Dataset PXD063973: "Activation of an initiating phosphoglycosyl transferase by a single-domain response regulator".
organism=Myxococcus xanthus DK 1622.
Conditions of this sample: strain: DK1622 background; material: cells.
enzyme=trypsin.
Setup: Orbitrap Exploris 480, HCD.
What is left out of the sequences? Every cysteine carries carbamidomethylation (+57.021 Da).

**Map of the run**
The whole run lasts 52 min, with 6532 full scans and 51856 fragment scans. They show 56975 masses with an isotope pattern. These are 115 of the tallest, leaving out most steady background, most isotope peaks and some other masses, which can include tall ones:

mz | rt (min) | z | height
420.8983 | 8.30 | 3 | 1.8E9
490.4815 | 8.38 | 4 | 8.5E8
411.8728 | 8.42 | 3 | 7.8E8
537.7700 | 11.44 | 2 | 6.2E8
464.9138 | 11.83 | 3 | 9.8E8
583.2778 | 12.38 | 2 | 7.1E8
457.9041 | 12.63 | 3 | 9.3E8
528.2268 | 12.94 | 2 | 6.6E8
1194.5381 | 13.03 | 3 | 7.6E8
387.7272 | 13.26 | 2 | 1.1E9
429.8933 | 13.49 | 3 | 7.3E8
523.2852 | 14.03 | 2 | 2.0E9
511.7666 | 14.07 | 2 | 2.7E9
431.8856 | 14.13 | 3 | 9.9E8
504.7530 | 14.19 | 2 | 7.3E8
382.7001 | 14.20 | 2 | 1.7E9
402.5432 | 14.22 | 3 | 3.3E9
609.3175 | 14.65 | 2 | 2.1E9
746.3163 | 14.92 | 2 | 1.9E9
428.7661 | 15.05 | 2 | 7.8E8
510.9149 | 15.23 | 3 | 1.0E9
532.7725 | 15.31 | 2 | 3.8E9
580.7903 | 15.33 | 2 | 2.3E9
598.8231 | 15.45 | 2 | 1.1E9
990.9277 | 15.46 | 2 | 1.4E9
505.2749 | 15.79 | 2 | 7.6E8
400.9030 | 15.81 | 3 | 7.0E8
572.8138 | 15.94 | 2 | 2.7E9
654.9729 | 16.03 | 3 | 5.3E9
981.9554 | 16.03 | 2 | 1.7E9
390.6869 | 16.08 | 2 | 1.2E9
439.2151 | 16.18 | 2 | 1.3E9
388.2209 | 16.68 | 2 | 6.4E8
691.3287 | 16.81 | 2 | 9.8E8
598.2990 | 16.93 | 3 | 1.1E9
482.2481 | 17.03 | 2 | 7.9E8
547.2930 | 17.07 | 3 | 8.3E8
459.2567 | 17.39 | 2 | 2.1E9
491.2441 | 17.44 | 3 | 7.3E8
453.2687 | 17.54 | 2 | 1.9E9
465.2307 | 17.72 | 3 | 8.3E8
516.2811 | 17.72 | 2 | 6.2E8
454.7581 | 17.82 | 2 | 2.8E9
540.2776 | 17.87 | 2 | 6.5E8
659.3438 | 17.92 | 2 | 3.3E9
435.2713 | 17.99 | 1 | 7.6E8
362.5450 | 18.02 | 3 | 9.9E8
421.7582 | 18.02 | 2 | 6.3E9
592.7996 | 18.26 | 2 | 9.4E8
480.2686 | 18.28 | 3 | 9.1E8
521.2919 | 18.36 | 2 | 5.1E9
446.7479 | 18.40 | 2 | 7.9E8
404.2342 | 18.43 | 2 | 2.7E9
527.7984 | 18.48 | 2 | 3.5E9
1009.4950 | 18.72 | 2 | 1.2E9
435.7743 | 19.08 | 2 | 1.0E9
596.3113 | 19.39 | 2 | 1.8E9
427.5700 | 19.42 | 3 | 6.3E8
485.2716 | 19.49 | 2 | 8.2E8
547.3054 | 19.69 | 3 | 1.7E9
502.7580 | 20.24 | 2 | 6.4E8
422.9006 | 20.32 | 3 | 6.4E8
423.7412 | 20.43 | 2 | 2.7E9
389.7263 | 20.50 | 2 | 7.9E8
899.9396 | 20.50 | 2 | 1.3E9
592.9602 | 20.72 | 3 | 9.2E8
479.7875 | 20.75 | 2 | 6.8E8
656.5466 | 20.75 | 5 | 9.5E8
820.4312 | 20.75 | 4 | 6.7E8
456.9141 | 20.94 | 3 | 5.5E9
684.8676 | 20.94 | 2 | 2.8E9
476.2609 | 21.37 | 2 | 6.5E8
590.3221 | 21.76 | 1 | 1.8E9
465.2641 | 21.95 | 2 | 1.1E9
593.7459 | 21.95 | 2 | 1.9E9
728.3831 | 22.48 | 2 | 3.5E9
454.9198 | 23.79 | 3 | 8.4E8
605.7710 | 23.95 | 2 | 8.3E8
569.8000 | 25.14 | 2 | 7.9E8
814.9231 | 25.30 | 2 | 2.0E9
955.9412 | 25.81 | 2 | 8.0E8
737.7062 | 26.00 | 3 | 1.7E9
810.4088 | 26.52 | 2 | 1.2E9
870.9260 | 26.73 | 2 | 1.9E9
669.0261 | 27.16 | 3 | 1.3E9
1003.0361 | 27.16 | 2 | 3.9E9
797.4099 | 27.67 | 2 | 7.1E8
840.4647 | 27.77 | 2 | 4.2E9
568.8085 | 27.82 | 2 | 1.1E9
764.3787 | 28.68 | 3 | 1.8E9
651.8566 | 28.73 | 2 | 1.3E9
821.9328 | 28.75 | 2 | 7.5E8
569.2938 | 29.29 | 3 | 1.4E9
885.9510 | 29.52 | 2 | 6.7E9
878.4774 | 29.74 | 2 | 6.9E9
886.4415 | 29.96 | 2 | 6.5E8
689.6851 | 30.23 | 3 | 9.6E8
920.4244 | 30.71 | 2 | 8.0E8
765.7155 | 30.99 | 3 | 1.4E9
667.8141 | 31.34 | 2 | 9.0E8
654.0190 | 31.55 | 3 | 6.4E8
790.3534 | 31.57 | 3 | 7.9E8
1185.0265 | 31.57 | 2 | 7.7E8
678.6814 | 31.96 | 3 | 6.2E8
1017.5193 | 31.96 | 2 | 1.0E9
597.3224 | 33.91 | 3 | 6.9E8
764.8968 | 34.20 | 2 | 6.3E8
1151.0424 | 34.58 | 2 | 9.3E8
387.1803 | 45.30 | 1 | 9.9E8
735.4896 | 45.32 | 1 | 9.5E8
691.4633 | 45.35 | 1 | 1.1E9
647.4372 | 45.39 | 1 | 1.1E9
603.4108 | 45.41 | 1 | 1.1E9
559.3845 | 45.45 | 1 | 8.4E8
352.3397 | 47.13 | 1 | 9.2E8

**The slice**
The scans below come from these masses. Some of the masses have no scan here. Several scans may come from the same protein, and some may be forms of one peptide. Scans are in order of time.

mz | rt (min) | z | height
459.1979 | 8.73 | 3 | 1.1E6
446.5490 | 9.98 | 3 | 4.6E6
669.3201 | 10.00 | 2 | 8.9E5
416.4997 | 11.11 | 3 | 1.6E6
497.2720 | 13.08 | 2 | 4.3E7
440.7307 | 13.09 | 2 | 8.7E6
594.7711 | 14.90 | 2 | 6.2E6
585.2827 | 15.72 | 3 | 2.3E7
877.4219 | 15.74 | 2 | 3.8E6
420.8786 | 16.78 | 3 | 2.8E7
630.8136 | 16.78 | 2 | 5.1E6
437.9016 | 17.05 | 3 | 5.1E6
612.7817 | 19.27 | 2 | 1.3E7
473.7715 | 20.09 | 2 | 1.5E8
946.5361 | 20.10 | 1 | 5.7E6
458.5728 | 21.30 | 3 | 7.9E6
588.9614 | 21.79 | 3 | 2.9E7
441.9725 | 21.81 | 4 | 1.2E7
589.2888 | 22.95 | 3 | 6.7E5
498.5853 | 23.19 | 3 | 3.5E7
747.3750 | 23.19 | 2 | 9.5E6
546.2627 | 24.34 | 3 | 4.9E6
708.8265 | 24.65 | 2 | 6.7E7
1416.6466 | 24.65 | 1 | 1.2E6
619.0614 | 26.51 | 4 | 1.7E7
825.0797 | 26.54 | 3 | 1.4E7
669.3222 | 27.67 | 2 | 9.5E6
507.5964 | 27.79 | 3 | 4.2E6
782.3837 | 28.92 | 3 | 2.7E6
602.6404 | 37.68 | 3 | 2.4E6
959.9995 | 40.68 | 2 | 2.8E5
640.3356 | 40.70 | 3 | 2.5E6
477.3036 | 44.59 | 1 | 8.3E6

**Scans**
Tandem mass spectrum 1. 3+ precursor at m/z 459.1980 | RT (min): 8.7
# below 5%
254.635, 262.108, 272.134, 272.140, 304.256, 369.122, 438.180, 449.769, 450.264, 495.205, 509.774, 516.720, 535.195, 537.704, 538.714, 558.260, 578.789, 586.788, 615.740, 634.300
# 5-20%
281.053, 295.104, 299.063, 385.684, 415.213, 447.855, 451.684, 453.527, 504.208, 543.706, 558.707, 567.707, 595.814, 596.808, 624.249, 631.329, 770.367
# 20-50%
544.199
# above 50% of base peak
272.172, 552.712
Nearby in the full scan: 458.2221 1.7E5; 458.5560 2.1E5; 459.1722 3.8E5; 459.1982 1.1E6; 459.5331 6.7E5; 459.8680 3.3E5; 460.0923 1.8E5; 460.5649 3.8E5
Top hit: none found

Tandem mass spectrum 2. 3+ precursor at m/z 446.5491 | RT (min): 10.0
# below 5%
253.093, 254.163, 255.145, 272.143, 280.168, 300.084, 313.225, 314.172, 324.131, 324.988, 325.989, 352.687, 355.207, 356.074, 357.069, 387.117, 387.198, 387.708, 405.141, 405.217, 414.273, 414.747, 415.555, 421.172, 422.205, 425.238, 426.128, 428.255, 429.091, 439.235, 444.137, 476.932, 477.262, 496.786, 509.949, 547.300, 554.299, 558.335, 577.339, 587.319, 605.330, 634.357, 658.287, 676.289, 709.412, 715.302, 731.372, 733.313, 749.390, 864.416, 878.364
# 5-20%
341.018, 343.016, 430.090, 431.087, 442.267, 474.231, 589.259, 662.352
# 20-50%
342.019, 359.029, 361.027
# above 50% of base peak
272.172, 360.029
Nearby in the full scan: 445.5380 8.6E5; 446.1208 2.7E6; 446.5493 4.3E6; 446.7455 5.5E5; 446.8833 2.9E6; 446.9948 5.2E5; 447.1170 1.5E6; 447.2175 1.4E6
Top hit: KIAEYGSDSDPR (99%)
Source protein: PrkA protein (prkA, Q1D060)
Fragment annotation: 254.163 -> y2-H2O+ | 255.145 -> y2-NH3+ | 272.172 -> y2+ | 313.225 -> b3+ | 314.172 -> int IAE | 387.198 -> y3+ | 414.273 -> a4+ | 421.172 -> int AEYG | 425.238 -> b4-NH3+ | 442.267 -> b4+ | 474.231 -> y4+ | 577.339 -> a5+ | 587.319 -> b5-H2O+ | 589.259 -> y5+ | 605.330 -> b5+ | 634.357 -> a6+ | 658.287 -> y6-H2O+ | 662.352 -> b6+ | 676.289 -> y6+ | 715.302 -> y7-H2O+ | 731.372 -> b7-H2O+ | 733.313 -> y7+ | 749.390 -> b7+ | 864.416 -> b8+ | 878.364 -> y8-H2O+

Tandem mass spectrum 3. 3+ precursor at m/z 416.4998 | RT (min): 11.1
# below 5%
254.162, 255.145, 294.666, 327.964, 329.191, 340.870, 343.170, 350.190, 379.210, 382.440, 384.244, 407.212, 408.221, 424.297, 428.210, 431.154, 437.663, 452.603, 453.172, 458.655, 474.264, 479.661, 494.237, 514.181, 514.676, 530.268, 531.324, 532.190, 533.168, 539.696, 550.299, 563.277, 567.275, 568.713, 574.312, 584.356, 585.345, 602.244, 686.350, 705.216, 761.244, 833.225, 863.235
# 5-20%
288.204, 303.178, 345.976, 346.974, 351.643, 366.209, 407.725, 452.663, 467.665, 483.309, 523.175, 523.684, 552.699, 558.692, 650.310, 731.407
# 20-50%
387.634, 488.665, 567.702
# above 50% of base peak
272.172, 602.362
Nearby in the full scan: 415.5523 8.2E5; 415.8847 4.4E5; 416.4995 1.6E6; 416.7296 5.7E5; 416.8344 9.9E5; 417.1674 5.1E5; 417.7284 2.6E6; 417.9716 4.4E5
Top hit: IAEYGSDSDPR + a calcium ion in place of two protons (+37.947 Da) (site open) (40%); something unlisted (60%)
Source protein: PrkA protein (prkA, Q1D060), if the peptide is right
Fragment annotation: 254.162 -> y2-H2O+ | 255.145 -> y2-NH3+ | 272.172 -> y2+ | 458.655 -> y8-H2O++ | 467.665 -> y8++ | 523.175 -> y9-H2O++ | 532.190 -> y9++ | 558.692 -> y10-H2O++ | 567.702 -> y10++

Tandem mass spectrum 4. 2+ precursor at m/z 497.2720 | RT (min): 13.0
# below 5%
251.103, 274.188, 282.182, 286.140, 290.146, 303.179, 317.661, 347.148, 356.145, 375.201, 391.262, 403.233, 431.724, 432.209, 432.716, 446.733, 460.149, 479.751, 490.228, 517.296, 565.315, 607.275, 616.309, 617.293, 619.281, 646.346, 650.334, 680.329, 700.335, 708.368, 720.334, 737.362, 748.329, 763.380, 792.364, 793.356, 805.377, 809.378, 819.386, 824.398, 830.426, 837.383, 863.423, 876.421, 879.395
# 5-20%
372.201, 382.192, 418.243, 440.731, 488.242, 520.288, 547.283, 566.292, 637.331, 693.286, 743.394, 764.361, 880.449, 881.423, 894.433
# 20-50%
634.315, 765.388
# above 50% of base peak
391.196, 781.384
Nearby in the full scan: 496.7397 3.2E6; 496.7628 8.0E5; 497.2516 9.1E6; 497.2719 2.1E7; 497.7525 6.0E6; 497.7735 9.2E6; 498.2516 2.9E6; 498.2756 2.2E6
Top hit: LVFSEKDR (99%)
Source protein: PrkA protein (prkA, Q1D060)
Fragment annotation: 290.146 -> y2+ | 317.661 -> y5++ | 382.192 -> y6-H2O++ | 391.196 -> y6++ | 418.243 -> y3+ | 431.724 -> y7-H2O++ | 440.731 -> y7++ | 547.283 -> y4+ | 616.309 -> y5-H2O+ | 617.293 -> y5-NH3+ | 634.315 -> y5+ | 763.380 -> y6-H2O+ | 764.361 -> y6-NH3+ | 781.384 -> y6+ | 863.423 -> y7-NH3+ | 880.449 -> y7+

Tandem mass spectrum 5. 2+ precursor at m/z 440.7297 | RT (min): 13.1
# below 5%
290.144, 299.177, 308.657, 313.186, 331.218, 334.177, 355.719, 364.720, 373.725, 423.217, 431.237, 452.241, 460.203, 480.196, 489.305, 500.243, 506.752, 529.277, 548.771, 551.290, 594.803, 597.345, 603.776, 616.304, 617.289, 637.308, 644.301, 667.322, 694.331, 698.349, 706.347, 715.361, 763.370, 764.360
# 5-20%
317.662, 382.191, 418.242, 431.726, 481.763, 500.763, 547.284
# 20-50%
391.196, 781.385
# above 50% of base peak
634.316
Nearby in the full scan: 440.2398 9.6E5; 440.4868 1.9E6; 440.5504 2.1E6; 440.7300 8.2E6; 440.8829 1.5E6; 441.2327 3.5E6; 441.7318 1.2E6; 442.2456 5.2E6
Relative to scan 4, this peptide measures about 113.08 Da lighter. The two peak together, so the shorter may have broken off the longer in the ion source. Shared peaks include that scan's y2+, y3+, y4+, y5+, y5++, y6+ and y6++.
Top hit: VFSEKDR (99%)
Source protein: PrkA protein (prkA, Q1D060)
Fragment annotation: 290.144 -> y2+ | 308.657 -> y5-H2O++ | 317.662 -> y5++ | 334.177 -> b3+ | 382.191 -> y6-H2O++ | 391.196 -> y6++ | 418.242 -> y3+ | 431.726 -> prec-H2O++ | 460.203 -> int SEKD | 529.277 -> y4-H2O+ | 547.284 -> y4+ | 616.304 -> y5-H2O+ | 617.289 -> y5-NH3+ | 634.316 -> y5+ | 706.347 -> b6+ | 763.370 -> y6-H2O+ | 764.360 -> y6-NH3+ | 781.385 -> y6+

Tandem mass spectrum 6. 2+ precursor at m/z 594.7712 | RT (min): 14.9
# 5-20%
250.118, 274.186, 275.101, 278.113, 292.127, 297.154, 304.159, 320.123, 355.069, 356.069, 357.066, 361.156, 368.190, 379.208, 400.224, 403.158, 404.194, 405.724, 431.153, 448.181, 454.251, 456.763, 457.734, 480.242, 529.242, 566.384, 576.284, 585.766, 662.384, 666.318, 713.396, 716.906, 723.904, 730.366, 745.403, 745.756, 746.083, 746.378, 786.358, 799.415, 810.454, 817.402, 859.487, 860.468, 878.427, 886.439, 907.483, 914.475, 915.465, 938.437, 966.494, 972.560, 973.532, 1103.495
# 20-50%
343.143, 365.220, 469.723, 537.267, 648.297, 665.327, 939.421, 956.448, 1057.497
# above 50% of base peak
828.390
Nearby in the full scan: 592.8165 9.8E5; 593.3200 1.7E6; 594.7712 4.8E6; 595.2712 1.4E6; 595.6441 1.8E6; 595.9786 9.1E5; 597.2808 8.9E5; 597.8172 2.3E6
Top hit: MTQYQGDFAK (99%)
Source protein: PrkA protein (prkA, Q1D060)
Fragment annotation: 320.123 -> int GDF | 343.143 -> b3-H2O+ | 361.156 -> b3+ | 365.220 -> y3+ | 448.181 -> int QGDF | 469.723 -> y8-H2O++ | 480.242 -> y4+ | 537.267 -> y5+ | 585.766 -> prec-H2O++ | 648.297 -> y6-NH3+ | 665.327 -> y6+ | 828.390 -> y7+ | 938.437 -> y8-H2O+ | 939.421 -> y8-NH3+ | 956.448 -> y8+ | 1057.497 -> y9+

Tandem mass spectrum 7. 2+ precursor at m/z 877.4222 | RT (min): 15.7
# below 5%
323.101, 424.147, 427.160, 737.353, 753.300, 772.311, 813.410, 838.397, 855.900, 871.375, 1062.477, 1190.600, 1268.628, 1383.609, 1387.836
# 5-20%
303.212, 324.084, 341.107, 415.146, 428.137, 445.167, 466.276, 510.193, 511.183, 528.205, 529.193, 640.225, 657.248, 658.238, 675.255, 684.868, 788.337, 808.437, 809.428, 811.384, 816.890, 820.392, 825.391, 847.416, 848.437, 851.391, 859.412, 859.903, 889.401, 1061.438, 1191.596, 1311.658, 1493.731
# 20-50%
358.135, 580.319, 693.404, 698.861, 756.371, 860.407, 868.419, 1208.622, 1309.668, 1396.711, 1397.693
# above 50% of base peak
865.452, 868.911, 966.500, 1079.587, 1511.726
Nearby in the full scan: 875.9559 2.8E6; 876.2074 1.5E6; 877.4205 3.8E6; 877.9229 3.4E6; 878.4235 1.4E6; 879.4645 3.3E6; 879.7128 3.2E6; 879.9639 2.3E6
Top hit: NQDSTELTGDINYRK (99%)
Source protein: PrkA protein (prkA, Q1D060)
Fragment annotation: 303.212 -> y2+ | 341.107 -> b3-NH3+ | 358.135 -> b3+ | 427.160 -> b4-H2O+ | 428.137 -> b4-NH3+ | 445.167 -> b4+ | 466.276 -> y3+ | 528.205 -> b5-H2O+ | 529.193 -> b5-NH3+ | 580.319 -> y4+ | 657.248 -> b6-H2O+ | 658.238 -> b6-NH3+ | 675.255 -> b6+ | 693.404 -> y5+ | 698.861 -> y12++ | 756.371 -> y13++ | 788.337 -> b7+ | 808.437 -> y6+ | 811.384 -> y14-H2O++ | 820.392 -> y14++ | 848.437 -> y7-NH3+ | 865.452 -> y7+ | 868.419 -> prec-H2O++ | 868.911 -> prec-NH3++ | 871.375 -> b8-H2O+ | 889.401 -> b8+ | 966.500 -> y8+ | 1061.438 -> b10+ | 1079.587 -> y9+ | 1190.600 -> y10-H2O+ | 1191.596 -> y10-NH3+ | 1208.622 -> y10+ | 1309.668 -> y11+ | 1396.711 -> y12+ | 1493.731 -> y13-H2O+ | 1511.726 -> y13+

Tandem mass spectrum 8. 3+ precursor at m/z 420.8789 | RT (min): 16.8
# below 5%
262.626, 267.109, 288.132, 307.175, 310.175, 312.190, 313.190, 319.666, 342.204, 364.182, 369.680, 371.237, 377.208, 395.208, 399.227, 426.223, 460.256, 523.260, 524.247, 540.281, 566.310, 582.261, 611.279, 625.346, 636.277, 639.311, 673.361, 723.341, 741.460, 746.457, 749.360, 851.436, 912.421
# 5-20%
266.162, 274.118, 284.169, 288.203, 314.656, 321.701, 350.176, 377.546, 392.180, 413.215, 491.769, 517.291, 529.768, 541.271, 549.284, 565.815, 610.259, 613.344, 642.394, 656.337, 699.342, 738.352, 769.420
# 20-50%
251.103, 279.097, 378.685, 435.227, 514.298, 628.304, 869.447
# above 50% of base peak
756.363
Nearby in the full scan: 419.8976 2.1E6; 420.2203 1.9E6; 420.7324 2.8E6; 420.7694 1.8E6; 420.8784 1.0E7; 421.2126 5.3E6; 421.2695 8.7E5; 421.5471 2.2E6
Top hit: YDLLGASQEHK (99%)
Source protein: PrkA protein (prkA, Q1D060)
Fragment annotation: 251.103 -> a2+ | 262.626 -> y4-NH3++ | 266.162 -> y2-H2O+ | 267.109 -> int EH | 279.097 -> b2+ | 284.169 -> y2+ | 314.656 -> y5++ | 342.204 -> int DLL | 350.176 -> y6++ | 369.680 -> y7-H2O++ | 378.685 -> y7++ | 392.180 -> b3+ | 395.208 -> y3-H2O+ | 399.227 -> int DLLG | 413.215 -> y3+ | 426.223 -> y8-H2O++ | 435.227 -> y8++ | 491.769 -> y9++ | 523.260 -> y4-H2O+ | 524.247 -> y4-NH3+ | 540.281 -> y10-H2O++ | 541.271 -> y4+ | 549.284 -> y10++ | 611.279 -> y5-NH3+ | 628.304 -> y5+ | 699.342 -> y6+ | 738.352 -> y7-H2O+ | 756.363 -> y7+ | 851.436 -> y8-H2O+ | 869.447 -> y8+

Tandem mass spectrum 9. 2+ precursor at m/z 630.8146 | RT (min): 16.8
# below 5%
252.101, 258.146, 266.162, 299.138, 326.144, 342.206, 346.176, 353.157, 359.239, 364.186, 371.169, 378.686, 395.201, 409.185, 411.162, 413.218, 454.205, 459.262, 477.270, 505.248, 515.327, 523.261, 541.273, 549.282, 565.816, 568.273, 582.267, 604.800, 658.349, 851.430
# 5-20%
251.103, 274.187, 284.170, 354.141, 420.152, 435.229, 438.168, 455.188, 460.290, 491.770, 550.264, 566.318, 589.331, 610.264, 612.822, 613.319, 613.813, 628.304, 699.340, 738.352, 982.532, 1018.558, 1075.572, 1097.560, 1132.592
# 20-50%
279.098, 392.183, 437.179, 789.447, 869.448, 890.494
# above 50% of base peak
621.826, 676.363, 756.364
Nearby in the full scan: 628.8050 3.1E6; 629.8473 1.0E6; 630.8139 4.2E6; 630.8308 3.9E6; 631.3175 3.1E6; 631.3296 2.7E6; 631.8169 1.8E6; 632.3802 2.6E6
Same neutral mass as scan 8, at another charge and at about the same time. Recurring here: scan 8's y5+, y6+, y7+, y7++, y8+, y8++, y9++ and y10++.
Top hit: YDLLGASQEHK (99%)
Source protein: PrkA protein (prkA, Q1D060)
Fragment annotation: 251.103 -> a2+ | 266.162 -> y2-H2O+ | 279.098 -> b2+ | 284.170 -> y2+ | 364.186 -> a3+ | 378.686 -> y7++ | 392.183 -> b3+ | 395.201 -> y3-H2O+ | 413.218 -> y3+ | 435.229 -> y8++ | 491.770 -> y9++ | 523.261 -> y4-H2O+ | 541.273 -> y4+ | 549.282 -> y10++ | 628.304 -> y5+ | 699.340 -> y6+ | 738.352 -> y7-H2O+ | 756.364 -> y7+ | 851.430 -> y8-H2O+ | 869.448 -> y8+ | 982.532 -> y9+ | 1097.560 -> y10+

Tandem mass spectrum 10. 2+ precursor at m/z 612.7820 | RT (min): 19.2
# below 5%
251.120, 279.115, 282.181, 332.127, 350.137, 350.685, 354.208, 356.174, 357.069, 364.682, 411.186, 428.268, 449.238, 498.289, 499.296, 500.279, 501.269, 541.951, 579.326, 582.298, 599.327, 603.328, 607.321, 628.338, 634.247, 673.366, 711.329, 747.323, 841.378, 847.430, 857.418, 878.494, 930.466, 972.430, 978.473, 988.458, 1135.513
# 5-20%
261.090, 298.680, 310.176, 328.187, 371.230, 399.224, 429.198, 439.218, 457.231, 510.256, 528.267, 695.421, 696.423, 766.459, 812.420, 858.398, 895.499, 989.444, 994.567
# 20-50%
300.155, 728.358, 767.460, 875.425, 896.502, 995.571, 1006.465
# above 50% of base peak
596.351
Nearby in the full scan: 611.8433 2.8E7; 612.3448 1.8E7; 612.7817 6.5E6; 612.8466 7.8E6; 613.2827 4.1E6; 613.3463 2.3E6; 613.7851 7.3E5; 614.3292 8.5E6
Top hit: KLENNEFMEA (99%)
Source protein: PrkA protein (prkA, Q1D060)
Fragment annotation: 332.127 -> y3-H2O+ | 350.137 -> y3+ | 364.682 -> b6++ | 371.230 -> b3+ | 711.329 -> b6-NH3+ | 728.358 -> b6+ | 847.430 -> a7+ | 857.418 -> b7-H2O+ | 858.398 -> b7-NH3+ | 875.425 -> b7+ | 978.473 -> a8+ | 988.458 -> b8-H2O+ | 989.444 -> b8-NH3+ | 1006.465 -> b8+ | 1135.513 -> b9+

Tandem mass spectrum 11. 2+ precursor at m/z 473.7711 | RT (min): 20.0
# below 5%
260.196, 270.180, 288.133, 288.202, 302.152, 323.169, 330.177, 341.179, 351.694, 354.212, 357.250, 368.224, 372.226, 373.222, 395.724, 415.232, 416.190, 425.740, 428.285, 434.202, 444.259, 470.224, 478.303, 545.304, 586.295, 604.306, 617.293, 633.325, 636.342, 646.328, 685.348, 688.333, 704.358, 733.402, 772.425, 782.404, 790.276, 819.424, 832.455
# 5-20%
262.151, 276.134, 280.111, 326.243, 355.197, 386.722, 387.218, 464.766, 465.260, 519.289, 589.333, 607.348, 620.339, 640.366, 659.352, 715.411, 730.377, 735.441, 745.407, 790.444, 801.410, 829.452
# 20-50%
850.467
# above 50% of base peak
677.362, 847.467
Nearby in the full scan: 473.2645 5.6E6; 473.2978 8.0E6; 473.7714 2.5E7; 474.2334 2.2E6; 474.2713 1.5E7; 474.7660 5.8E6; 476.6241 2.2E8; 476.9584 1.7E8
Top hit: VGIGTFQPK (99%)
Source protein: PrkA protein (prkA, Q1D060)
Fragment annotation: 270.180 -> b3+ | 276.134 -> int FQ | 330.177 -> y6-H2O++ | 354.212 -> y3-H2O+ | 355.197 -> y3-NH3+ | 372.226 -> y3+ | 386.722 -> y7-H2O++ | 387.218 -> y7-NH3++ | 395.724 -> y7++ | 415.232 -> y8-H2O++ | 434.202 -> int GTFQ | 464.766 -> prec-H2O++ | 465.260 -> prec-NH3++ | 519.289 -> y4+ | 620.339 -> y5+ | 659.352 -> y6-H2O+ | 677.362 -> y6+ | 772.425 -> y7-H2O+ | 790.444 -> y7+ | 829.452 -> y8-H2O+ | 847.467 -> y8+

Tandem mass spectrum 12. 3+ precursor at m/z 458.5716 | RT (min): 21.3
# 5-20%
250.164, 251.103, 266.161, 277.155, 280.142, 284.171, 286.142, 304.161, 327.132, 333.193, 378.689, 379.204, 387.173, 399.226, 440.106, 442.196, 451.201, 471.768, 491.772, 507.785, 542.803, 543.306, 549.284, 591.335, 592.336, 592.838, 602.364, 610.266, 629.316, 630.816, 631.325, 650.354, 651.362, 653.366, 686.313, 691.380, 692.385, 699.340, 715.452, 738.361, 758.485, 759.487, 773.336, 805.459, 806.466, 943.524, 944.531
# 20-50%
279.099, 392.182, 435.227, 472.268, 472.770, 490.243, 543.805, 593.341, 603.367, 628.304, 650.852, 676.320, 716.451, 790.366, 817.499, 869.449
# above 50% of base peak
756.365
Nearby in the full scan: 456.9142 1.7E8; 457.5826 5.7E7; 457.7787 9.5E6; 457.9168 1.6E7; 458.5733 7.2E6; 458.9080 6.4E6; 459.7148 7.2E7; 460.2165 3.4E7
Against scan 8, this peptide measures about 113.08 Da heavier. Recurring here: that scan's y5+, y6+, y7+, y7++, y8+, y8++, y9++ and y10++. Moved by the same mass: scan 8's b2+ to 392.182 (b3+ here).
Top hit: LYDLLGASQEHK (99%)
Source protein: PrkA protein (prkA, Q1D060)
Fragment annotation: 266.161 -> y2-H2O+ | 277.155 -> b2+ | 284.171 -> y2+ | 378.689 -> y7++ | 392.182 -> b3+ | 399.226 -> int DLLG | 435.227 -> y8++ | 491.772 -> y9++ | 549.284 -> y10++ | 628.304 -> y5+ | 630.816 -> y11++ | 699.340 -> y6+ | 738.361 -> y7-H2O+ | 756.365 -> y7+ | 869.449 -> y8+

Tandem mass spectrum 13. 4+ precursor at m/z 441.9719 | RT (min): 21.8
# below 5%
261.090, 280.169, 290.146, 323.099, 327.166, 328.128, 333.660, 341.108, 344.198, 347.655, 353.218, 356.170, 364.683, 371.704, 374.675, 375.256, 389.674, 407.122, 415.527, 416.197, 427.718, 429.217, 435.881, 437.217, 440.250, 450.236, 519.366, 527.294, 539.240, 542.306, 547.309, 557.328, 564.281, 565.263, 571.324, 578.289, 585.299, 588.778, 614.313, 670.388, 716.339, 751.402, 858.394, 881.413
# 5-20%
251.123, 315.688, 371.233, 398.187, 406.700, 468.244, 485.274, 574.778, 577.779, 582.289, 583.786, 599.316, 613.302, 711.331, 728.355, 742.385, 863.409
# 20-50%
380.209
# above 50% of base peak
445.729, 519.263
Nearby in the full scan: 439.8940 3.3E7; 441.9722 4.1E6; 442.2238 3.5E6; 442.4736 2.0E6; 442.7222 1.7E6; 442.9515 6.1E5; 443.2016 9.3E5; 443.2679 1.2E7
Compared with scan 10, this peptide measures about 540.31 Da heavier. Recurring here: scan 10's b3+, b6+ and b6++.
Top hit: KLENNEFMEALRDR (99%)
Source protein: PrkA protein (prkA, Q1D060)
Fragment annotation: 261.090 -> int ME | 280.169 -> y4++ | 290.146 -> y2+ | 315.688 -> y5++ | 353.218 -> b3-H2O+ | 356.170 -> b6-NH3++ | 364.683 -> b6++ | 371.233 -> b3+ | 380.209 -> y6++ | 429.217 -> y3-NH3+ | 437.217 -> y7-NH3++ | 445.729 -> y7++ | 468.244 -> b4-NH3+ | 485.274 -> b4+ | 519.263 -> y8++ | 542.306 -> y4-NH3+ | 571.324 -> a5+ | 574.778 -> y9-H2O++ | 582.289 -> b5-NH3+ | 583.786 -> y9++ | 599.316 -> b5+ | 711.331 -> b6-NH3+ | 728.355 -> b6+ | 742.385 -> y6-NH3+ | 858.394 -> b7-NH3+

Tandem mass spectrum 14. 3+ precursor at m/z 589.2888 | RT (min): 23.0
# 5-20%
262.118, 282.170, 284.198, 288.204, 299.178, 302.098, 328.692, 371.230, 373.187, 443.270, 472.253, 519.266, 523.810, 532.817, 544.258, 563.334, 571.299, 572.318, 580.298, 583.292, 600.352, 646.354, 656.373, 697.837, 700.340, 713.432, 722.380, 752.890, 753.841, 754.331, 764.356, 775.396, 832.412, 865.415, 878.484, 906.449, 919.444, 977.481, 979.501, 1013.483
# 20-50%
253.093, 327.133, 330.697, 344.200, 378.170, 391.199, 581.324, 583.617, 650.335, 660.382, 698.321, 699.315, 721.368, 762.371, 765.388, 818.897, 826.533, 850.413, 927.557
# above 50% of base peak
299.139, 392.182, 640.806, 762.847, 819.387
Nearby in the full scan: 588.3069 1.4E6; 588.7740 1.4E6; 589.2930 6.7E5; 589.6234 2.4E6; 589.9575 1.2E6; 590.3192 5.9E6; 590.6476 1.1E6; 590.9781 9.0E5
Top hit: KLEN(+0.98)NEFMEALRDR (70%); something unlisted (30%)
Source protein: PrkA protein (prkA, Q1D060), if the peptide is right
Fragment annotation: 371.230 -> b3+ | 519.266 -> y8++ | 583.292 -> prec-H2O+++ | 583.617 -> prec-NH3+++ | 640.806 -> y10++ | 698.321 -> y11++ | 753.841 -> y12-H2O++ | 754.331 -> y12-NH3++ | 762.847 -> y12++ | 819.387 -> y13++

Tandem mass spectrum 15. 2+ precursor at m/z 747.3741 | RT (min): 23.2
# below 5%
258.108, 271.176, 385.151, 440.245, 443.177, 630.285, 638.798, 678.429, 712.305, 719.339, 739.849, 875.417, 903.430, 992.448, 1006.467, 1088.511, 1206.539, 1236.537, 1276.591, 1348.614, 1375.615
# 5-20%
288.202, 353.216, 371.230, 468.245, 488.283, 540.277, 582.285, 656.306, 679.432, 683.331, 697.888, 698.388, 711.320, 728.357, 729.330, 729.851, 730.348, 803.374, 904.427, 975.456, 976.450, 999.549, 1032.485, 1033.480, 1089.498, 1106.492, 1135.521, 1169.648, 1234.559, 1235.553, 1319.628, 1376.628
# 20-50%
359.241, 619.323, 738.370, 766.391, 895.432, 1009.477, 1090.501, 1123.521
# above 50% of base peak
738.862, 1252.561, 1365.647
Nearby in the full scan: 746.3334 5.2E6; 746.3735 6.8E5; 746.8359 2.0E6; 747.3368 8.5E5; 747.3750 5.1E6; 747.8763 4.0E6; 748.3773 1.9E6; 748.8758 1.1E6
Compared with scan 10, this peptide measures about 269.18 Da heavier. Recurring here: scan 10's b3+, b6+ and b8+. Shifted by that mass: scan 10's y3+ to 619.323 (y5+ here).
Top hit: KLENNEFMEALR (99%)
Source protein: PrkA protein (prkA, Q1D060)
Fragment annotation: 271.176 -> y2-NH3+ | 288.202 -> y2+ | 353.216 -> b3-H2O+ | 359.241 -> y3+ | 371.230 -> b3+ | 468.245 -> b4-NH3+ | 488.283 -> y4+ | 582.285 -> b5-NH3+ | 619.323 -> y5+ | 683.331 -> y11++ | 728.357 -> b6+ | 738.370 -> prec-H2O++ | 738.862 -> prec-NH3++ | 766.391 -> y6+ | 895.432 -> y7+ | 992.448 -> y8-NH3+ | 1006.467 -> b8+ | 1009.477 -> y8+ | 1106.492 -> y9-NH3+ | 1123.521 -> y9+ | 1206.539 -> b10+ | 1234.559 -> y10-H2O+ | 1235.553 -> y10-H2O+ isotope | 1252.561 -> y10+ | 1319.628 -> b11+ | 1348.614 -> y11-NH3+ | 1365.647 -> y11+

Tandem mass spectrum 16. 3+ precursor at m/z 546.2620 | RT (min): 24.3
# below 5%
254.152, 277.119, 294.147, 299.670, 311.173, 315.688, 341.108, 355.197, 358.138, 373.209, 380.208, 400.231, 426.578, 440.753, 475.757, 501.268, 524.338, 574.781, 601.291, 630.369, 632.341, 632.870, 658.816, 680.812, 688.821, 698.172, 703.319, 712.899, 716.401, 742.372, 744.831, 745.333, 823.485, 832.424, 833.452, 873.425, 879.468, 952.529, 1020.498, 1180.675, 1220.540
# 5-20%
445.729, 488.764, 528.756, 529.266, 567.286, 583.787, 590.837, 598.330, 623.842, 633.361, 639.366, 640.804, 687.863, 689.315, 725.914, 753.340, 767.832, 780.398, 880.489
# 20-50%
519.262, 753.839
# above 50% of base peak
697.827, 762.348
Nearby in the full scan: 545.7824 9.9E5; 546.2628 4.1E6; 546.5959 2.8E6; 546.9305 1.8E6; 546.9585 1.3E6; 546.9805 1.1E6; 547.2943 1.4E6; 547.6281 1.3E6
Against scan 13, the neutral mass is about 128.09 Da lighter. Recurring here: that scan's y5++, y6++, y7++, y8++ and y9++.
Top hit: LENNEFMEALRDR (99%)
Source protein: PrkA protein (prkA, Q1D060)
Fragment annotation: 277.119 -> int EF | 315.688 -> y5++ | 358.138 -> int ENN | 380.208 -> y6++ | 445.729 -> y7++ | 519.262 -> y8++ | 574.781 -> y9-H2O++ | 583.787 -> y9++ | 630.369 -> y5+ | 640.804 -> y10++ | 688.821 -> y11-H2O++ | 689.315 -> y11-NH3++ | 697.827 -> y11++ | 753.340 -> y12-H2O++ | 753.839 -> y12-NH3++ | 762.348 -> y12++ | 873.425 -> y7-NH3+ | 1020.498 -> y8-NH3+

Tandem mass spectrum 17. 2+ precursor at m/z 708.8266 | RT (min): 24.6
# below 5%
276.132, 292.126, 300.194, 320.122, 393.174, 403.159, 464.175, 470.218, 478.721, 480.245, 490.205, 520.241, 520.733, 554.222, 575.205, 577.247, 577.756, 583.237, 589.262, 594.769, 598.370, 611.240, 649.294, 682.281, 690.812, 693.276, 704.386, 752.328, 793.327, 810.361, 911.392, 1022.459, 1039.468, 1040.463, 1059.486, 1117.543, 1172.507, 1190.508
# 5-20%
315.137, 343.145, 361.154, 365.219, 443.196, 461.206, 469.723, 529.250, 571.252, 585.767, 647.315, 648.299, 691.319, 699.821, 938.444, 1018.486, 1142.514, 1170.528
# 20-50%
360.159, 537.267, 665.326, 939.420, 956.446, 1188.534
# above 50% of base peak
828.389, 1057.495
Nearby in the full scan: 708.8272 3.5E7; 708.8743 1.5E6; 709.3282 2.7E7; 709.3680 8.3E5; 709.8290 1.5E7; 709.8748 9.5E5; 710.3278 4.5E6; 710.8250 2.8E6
Compared with scan 6, this peptide measures about 228.11 Da heavier. The peaks in common include that scan's y3+, y4+, y5+, y6+, y7+, y8+ and y9+. Shifted by that mass: that scan's b3+ to 589.262 (b5+ here).
Top hit: DLMTQYQGDFAK (99%)
Source protein: PrkA protein (prkA, Q1D060)
Fragment annotation: 320.122 -> int GDF | 343.145 -> int MTQ-H2O | 360.159 -> b3+ | 361.154 -> int MTQ | 365.219 -> y3+ | 393.174 -> int TQY | 443.196 -> b4-H2O+ | 461.206 -> b4+ | 464.175 -> int YQGD | 469.723 -> y8-H2O++ | 470.218 -> y8-NH3++ | 480.245 -> y4+ | 520.241 -> y5-NH3+ | 520.733 -> y9-NH3++ | 529.250 -> y9++ | 537.267 -> y5+ | 571.252 -> b5-H2O+ | 585.767 -> y10-H2O++ | 589.262 -> b5+ | 594.769 -> y10++ | 647.315 -> y6-H2O+ | 648.299 -> y6-NH3+ | 665.326 -> y6+ | 699.821 -> prec-H2O++ | 752.328 -> b6+ | 828.389 -> y7+ | 938.444 -> y8-H2O+ | 939.420 -> y8-NH3+ | 956.446 -> y8+ | 1040.463 -> y9-NH3+ | 1057.495 -> y9+ | 1170.528 -> y10-H2O+ | 1188.534 -> y10+

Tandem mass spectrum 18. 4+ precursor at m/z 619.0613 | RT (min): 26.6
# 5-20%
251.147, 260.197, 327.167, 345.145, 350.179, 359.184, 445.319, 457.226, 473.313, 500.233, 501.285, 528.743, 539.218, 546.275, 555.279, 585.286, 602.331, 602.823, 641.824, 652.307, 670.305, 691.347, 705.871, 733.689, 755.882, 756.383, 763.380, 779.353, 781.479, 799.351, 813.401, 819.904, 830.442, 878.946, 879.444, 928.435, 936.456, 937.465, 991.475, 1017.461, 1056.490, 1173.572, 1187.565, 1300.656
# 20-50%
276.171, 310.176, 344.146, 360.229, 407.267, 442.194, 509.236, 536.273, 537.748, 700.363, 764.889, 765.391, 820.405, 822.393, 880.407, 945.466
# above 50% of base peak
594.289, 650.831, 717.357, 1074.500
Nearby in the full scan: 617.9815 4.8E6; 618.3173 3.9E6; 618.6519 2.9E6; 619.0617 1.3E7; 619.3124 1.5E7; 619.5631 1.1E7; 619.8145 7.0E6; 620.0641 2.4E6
Top hit: KFPQTDIDEVILGHTNEPEYK (99%)
Source protein: PrkA protein (prkA, Q1D060)
Fragment annotation: 251.147 -> b4++ | 276.171 -> b2+ | 310.176 -> y2+ | 327.167 -> int PQT | 344.146 -> int DID | 350.179 -> b6-H2O++ | 359.184 -> b6++ | 442.194 -> int PQTD | 500.233 -> y8-H2O++ | 501.285 -> b4+ | 509.236 -> y8++ | 536.273 -> y4+ | 537.748 -> y9++ | 555.279 -> int PQTDI | 585.286 -> y10-H2O++ | 594.289 -> y10++ | 602.331 -> b5+ | 641.824 -> y11-H2O++ | 650.831 -> y11++ | 670.305 -> int PQTDID | 717.357 -> b6+ | 755.882 -> y13-H2O++ | 756.383 -> y13-NH3++ | 764.889 -> y13++ | 765.391 -> y13++ isotope | 779.353 -> y6+ | 822.393 -> y14++ | 830.442 -> b7+ | 878.946 -> y15++ | 879.444 -> y15++ isotope | 880.407 -> y7+ | 928.435 -> b8-NH3+ | 936.456 -> y16++ | 945.466 -> b8+ | 1017.461 -> y8+ | 1056.490 -> b9-H2O+ | 1074.500 -> b9+ | 1173.572 -> b10+ | 1187.565 -> y10+ | 1300.656 -> y11+

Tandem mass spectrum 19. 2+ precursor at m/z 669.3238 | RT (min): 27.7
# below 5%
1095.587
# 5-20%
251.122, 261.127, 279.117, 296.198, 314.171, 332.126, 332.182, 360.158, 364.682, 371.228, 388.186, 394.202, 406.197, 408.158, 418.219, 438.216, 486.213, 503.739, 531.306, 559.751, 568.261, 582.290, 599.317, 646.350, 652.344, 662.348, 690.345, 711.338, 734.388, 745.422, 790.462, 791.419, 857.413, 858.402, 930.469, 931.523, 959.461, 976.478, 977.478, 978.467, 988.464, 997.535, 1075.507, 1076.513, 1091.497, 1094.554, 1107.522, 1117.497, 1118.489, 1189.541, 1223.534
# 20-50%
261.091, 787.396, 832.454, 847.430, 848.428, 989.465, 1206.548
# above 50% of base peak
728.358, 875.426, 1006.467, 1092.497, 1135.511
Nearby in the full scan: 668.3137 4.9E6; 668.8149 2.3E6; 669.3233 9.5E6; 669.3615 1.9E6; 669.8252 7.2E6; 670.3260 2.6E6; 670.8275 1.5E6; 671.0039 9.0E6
Compared with scan 10, the neutral mass is about 113.08 Da heavier. The peaks in common include that scan's b3+, b6+, b6++, b7+, b8+ and b9+.
Top hit: KLENNEFMEAL (99%)
Source protein: PrkA protein (prkA, Q1D060)
Fragment annotation: 251.122 -> int FM-CO | 261.091 -> int ME | 279.117 -> int FM | 314.171 -> y3-H2O+ | 332.126 -> int MEA | 332.182 -> y3+ | 364.682 -> b6++ | 371.228 -> b3+ | 408.158 -> int EFM | 438.216 -> b7++ | 503.739 -> b8++ | 559.751 -> b9-NH3++ | 568.261 -> b9++ | 582.290 -> b5-NH3+ | 599.317 -> b5+ | 711.338 -> b6-NH3+ | 728.358 -> b6+ | 847.430 -> a7+ | 857.413 -> b7-H2O+ | 858.402 -> b7-NH3+ | 875.426 -> b7+ | 978.467 -> a8+ | 988.464 -> b8-H2O+ | 1006.467 -> b8+ | 1107.522 -> a9+ | 1117.497 -> b9-H2O+ | 1118.489 -> b9-NH3+ | 1135.511 -> b9+ | 1206.548 -> b10+

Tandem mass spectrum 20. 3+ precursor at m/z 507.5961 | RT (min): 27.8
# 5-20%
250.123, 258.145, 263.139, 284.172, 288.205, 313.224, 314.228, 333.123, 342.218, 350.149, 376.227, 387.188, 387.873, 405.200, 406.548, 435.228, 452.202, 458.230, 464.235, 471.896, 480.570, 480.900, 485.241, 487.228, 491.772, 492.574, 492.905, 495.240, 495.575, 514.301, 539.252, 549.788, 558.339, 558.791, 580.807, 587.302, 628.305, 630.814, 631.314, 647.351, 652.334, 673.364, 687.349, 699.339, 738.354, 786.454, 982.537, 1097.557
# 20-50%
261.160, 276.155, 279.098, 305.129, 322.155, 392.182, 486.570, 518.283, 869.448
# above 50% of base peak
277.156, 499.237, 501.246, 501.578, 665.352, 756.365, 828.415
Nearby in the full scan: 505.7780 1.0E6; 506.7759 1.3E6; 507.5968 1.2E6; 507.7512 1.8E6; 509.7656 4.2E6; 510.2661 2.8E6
Compared with scan 12, this peptide measures about 147.07 Da heavier. The peaks in common include that scan's y2+, y5+, y6+, y7+, y8+, y8++, y9++ and y11++. Shifted by that mass: that scan's b3+ to 539.252 (b4+ here).
Top hit: FLYDLLGASQEHK (99%)
Source protein: PrkA protein (prkA, Q1D060)
Fragment annotation: 261.160 -> b2+ | 284.172 -> y2+ | 392.182 -> int LYD | 435.228 -> y8++ | 491.772 -> y9++ | 539.252 -> b4+ | 628.305 -> y5+ | 630.814 -> y11++ | 631.314 -> y11++ isotope | 652.334 -> b5+ | 699.339 -> y6+ | 738.354 -> y7-H2O+ | 756.365 -> y7+ | 869.448 -> y8+ | 982.537 -> y9+ | 1097.557 -> y10+

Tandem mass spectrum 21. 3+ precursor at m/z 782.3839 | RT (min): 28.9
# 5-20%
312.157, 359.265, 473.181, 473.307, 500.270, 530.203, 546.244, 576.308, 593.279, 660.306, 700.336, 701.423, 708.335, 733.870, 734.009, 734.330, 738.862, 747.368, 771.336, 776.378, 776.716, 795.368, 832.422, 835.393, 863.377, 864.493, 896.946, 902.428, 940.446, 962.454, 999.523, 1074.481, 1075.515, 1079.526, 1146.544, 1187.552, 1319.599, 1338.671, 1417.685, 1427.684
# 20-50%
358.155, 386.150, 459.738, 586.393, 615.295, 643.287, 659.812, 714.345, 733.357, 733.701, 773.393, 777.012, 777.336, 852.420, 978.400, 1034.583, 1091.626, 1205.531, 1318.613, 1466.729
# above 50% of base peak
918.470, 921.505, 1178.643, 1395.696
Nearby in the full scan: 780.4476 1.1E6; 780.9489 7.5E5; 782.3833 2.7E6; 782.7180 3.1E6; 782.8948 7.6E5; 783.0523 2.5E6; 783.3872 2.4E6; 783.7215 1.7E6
Top hit: FPQTDIDEVILGHTNEPEYK (60%); something unlisted (40%)
Source protein: PrkA protein (prkA, Q1D060), if the peptide is right
Fragment annotation: 733.357 -> b13++ | 776.378 -> prec-H2O+++ | 776.716 -> prec-NH3+++ | 863.377 -> y7-NH3+ | 1074.481 -> y9+ | 1187.552 -> y10+

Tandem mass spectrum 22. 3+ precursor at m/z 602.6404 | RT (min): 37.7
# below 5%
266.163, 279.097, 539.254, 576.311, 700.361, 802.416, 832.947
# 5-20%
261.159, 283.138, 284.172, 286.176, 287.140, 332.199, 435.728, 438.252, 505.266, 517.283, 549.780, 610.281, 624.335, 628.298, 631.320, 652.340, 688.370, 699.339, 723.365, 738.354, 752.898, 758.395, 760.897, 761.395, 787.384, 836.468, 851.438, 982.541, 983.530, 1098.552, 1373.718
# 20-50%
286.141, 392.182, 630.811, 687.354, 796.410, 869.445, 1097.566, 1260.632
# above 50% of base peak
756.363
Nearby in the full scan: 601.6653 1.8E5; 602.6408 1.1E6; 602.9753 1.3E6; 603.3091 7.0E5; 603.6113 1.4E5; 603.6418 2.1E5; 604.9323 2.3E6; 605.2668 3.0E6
Compared with scan 20, this peptide measures about 285.13 Da heavier. Recurring here: scan 20's y2+, y5+, y6+, y7+, y8+, y9+, y10+ and y11++.
Top hit: DVAFLYDLLGASQEHK (99%)
Source protein: PrkA protein (prkA, Q1D060)
Fragment annotation: 261.159 -> int FL | 266.163 -> y2-H2O+ | 279.097 -> int YD | 284.172 -> y2+ | 286.141 -> b3+ | 332.199 -> int AFL | 392.182 -> int LYD | 505.266 -> int LYDL | 539.254 -> int FLYD | 628.298 -> y5+ | 630.811 -> y11++ | 687.354 -> y12++ | 699.339 -> y6+ | 738.354 -> y7-H2O+ | 756.363 -> y7+ | 760.897 -> y13++ | 761.395 -> y13++ isotope | 796.410 -> y14++ | 851.438 -> y8-H2O+ | 869.445 -> y8+ | 982.541 -> y9+ | 1097.566 -> y10+ | 1260.632 -> y11+ | 1373.718 -> y12+

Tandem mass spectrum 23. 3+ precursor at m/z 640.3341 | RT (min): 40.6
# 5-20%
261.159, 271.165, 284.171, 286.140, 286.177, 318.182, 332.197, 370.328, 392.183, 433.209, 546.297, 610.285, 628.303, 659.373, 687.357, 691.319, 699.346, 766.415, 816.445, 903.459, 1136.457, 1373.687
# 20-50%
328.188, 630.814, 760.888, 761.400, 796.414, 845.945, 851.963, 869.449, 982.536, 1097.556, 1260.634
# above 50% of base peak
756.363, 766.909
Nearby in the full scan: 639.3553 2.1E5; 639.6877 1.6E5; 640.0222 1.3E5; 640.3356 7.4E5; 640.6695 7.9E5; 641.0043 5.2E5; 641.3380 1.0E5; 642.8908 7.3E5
Relative to scan 22, this peptide measures about 113.08 Da heavier. Recurring here: that scan's y8+, y9+, y10+, y11+, y11++, y12++, y13++ and y14++.
Top hit: LDVAFLYDLLGASQEHK (99%)
Source protein: PrkA protein (prkA, Q1D060)
Fragment annotation: 261.159 -> int FL | 284.171 -> y2+ | 286.140 -> int DVA | 318.182 -> int VAF | 328.188 -> b3+ | 332.197 -> int AFL | 392.183 -> int LYD | 433.209 -> int DVAF | 546.297 -> b5+ | 610.285 -> y5-H2O+ | 628.303 -> y5+ | 630.814 -> y11++ | 659.373 -> b6+ | 687.357 -> y12++ | 699.346 -> y6+ | 756.363 -> y7+ | 760.888 -> y13++ | 796.414 -> y14++ | 845.945 -> y15++ | 869.449 -> y8+ | 903.459 -> y16++ | 982.536 -> y9+ | 1097.556 -> y10+ | 1260.634 -> y11+ | 1373.687 -> y12+

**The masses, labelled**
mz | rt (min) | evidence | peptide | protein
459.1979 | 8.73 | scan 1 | unknown | -
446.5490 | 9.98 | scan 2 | KIAEYGSDSDPR | prkA
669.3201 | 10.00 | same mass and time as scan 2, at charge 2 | KIAEYGSDSDPR | prkA
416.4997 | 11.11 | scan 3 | IAEYGSDSDPR and a calcium ion in place of two protons (+37.947 Da), position not fixed by the fragments (only a guess) | prkA, if the peptide is right
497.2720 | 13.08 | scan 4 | LVFSEKDR | prkA
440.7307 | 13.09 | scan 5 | VFSEKDR | prkA
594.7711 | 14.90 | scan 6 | MTQYQGDFAK | prkA
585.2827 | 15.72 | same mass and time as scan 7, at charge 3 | NQDSTELTGDINYRK | prkA
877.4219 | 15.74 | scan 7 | NQDSTELTGDINYRK | prkA
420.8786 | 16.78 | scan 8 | YDLLGASQEHK | prkA
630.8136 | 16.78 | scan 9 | YDLLGASQEHK | prkA
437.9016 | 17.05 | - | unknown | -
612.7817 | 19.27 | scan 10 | KLENNEFMEA | prkA
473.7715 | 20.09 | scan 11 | VGIGTFQPK | prkA
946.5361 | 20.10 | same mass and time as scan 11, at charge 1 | VGIGTFQPK | prkA
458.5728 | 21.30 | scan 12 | LYDLLGASQEHK | prkA
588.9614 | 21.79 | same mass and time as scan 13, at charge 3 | KLENNEFMEALRDR | prkA
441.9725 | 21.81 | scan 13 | KLENNEFMEALRDR | prkA
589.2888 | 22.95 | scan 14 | KLEN(+0.98)NEFMEALRDR (uncertain) | prkA, if the peptide is right
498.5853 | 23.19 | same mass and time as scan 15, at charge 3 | KLENNEFMEALR | prkA
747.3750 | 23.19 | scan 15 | KLENNEFMEALR | prkA
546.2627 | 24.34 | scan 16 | LENNEFMEALRDR | prkA
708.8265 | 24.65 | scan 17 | DLMTQYQGDFAK | prkA
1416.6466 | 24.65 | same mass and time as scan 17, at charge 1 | DLMTQYQGDFAK | prkA
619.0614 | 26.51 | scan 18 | KFPQTDIDEVILGHTNEPEYK | prkA
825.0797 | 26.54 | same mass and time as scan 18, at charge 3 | KFPQTDIDEVILGHTNEPEYK | prkA
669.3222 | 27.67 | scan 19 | KLENNEFMEAL | prkA
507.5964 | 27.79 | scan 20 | FLYDLLGASQEHK | prkA
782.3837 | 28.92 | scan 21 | FPQTDIDEVILGHTNEPEYK (uncertain) | prkA, if the peptide is right
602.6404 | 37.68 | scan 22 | DVAFLYDLLGASQEHK | prkA
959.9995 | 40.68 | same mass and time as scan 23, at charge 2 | LDVAFLYDLLGASQEHK | prkA
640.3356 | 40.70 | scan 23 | LDVAFLYDLLGASQEHK | prkA
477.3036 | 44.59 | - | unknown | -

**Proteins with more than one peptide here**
- Scans 2, 4, 5, 6, 7, 8, 9, 10, 11, 12, 13, 15, 16, 17, 18, 19, 20, 22 and 23: 18 peptides of PrkA protein (prkA, Q1D060). These scans cover residues 218-229, 239-255, 259-284, 308-324 and 329-363 of its 687 residues. Scans 3, 14 and 21 may belong here too.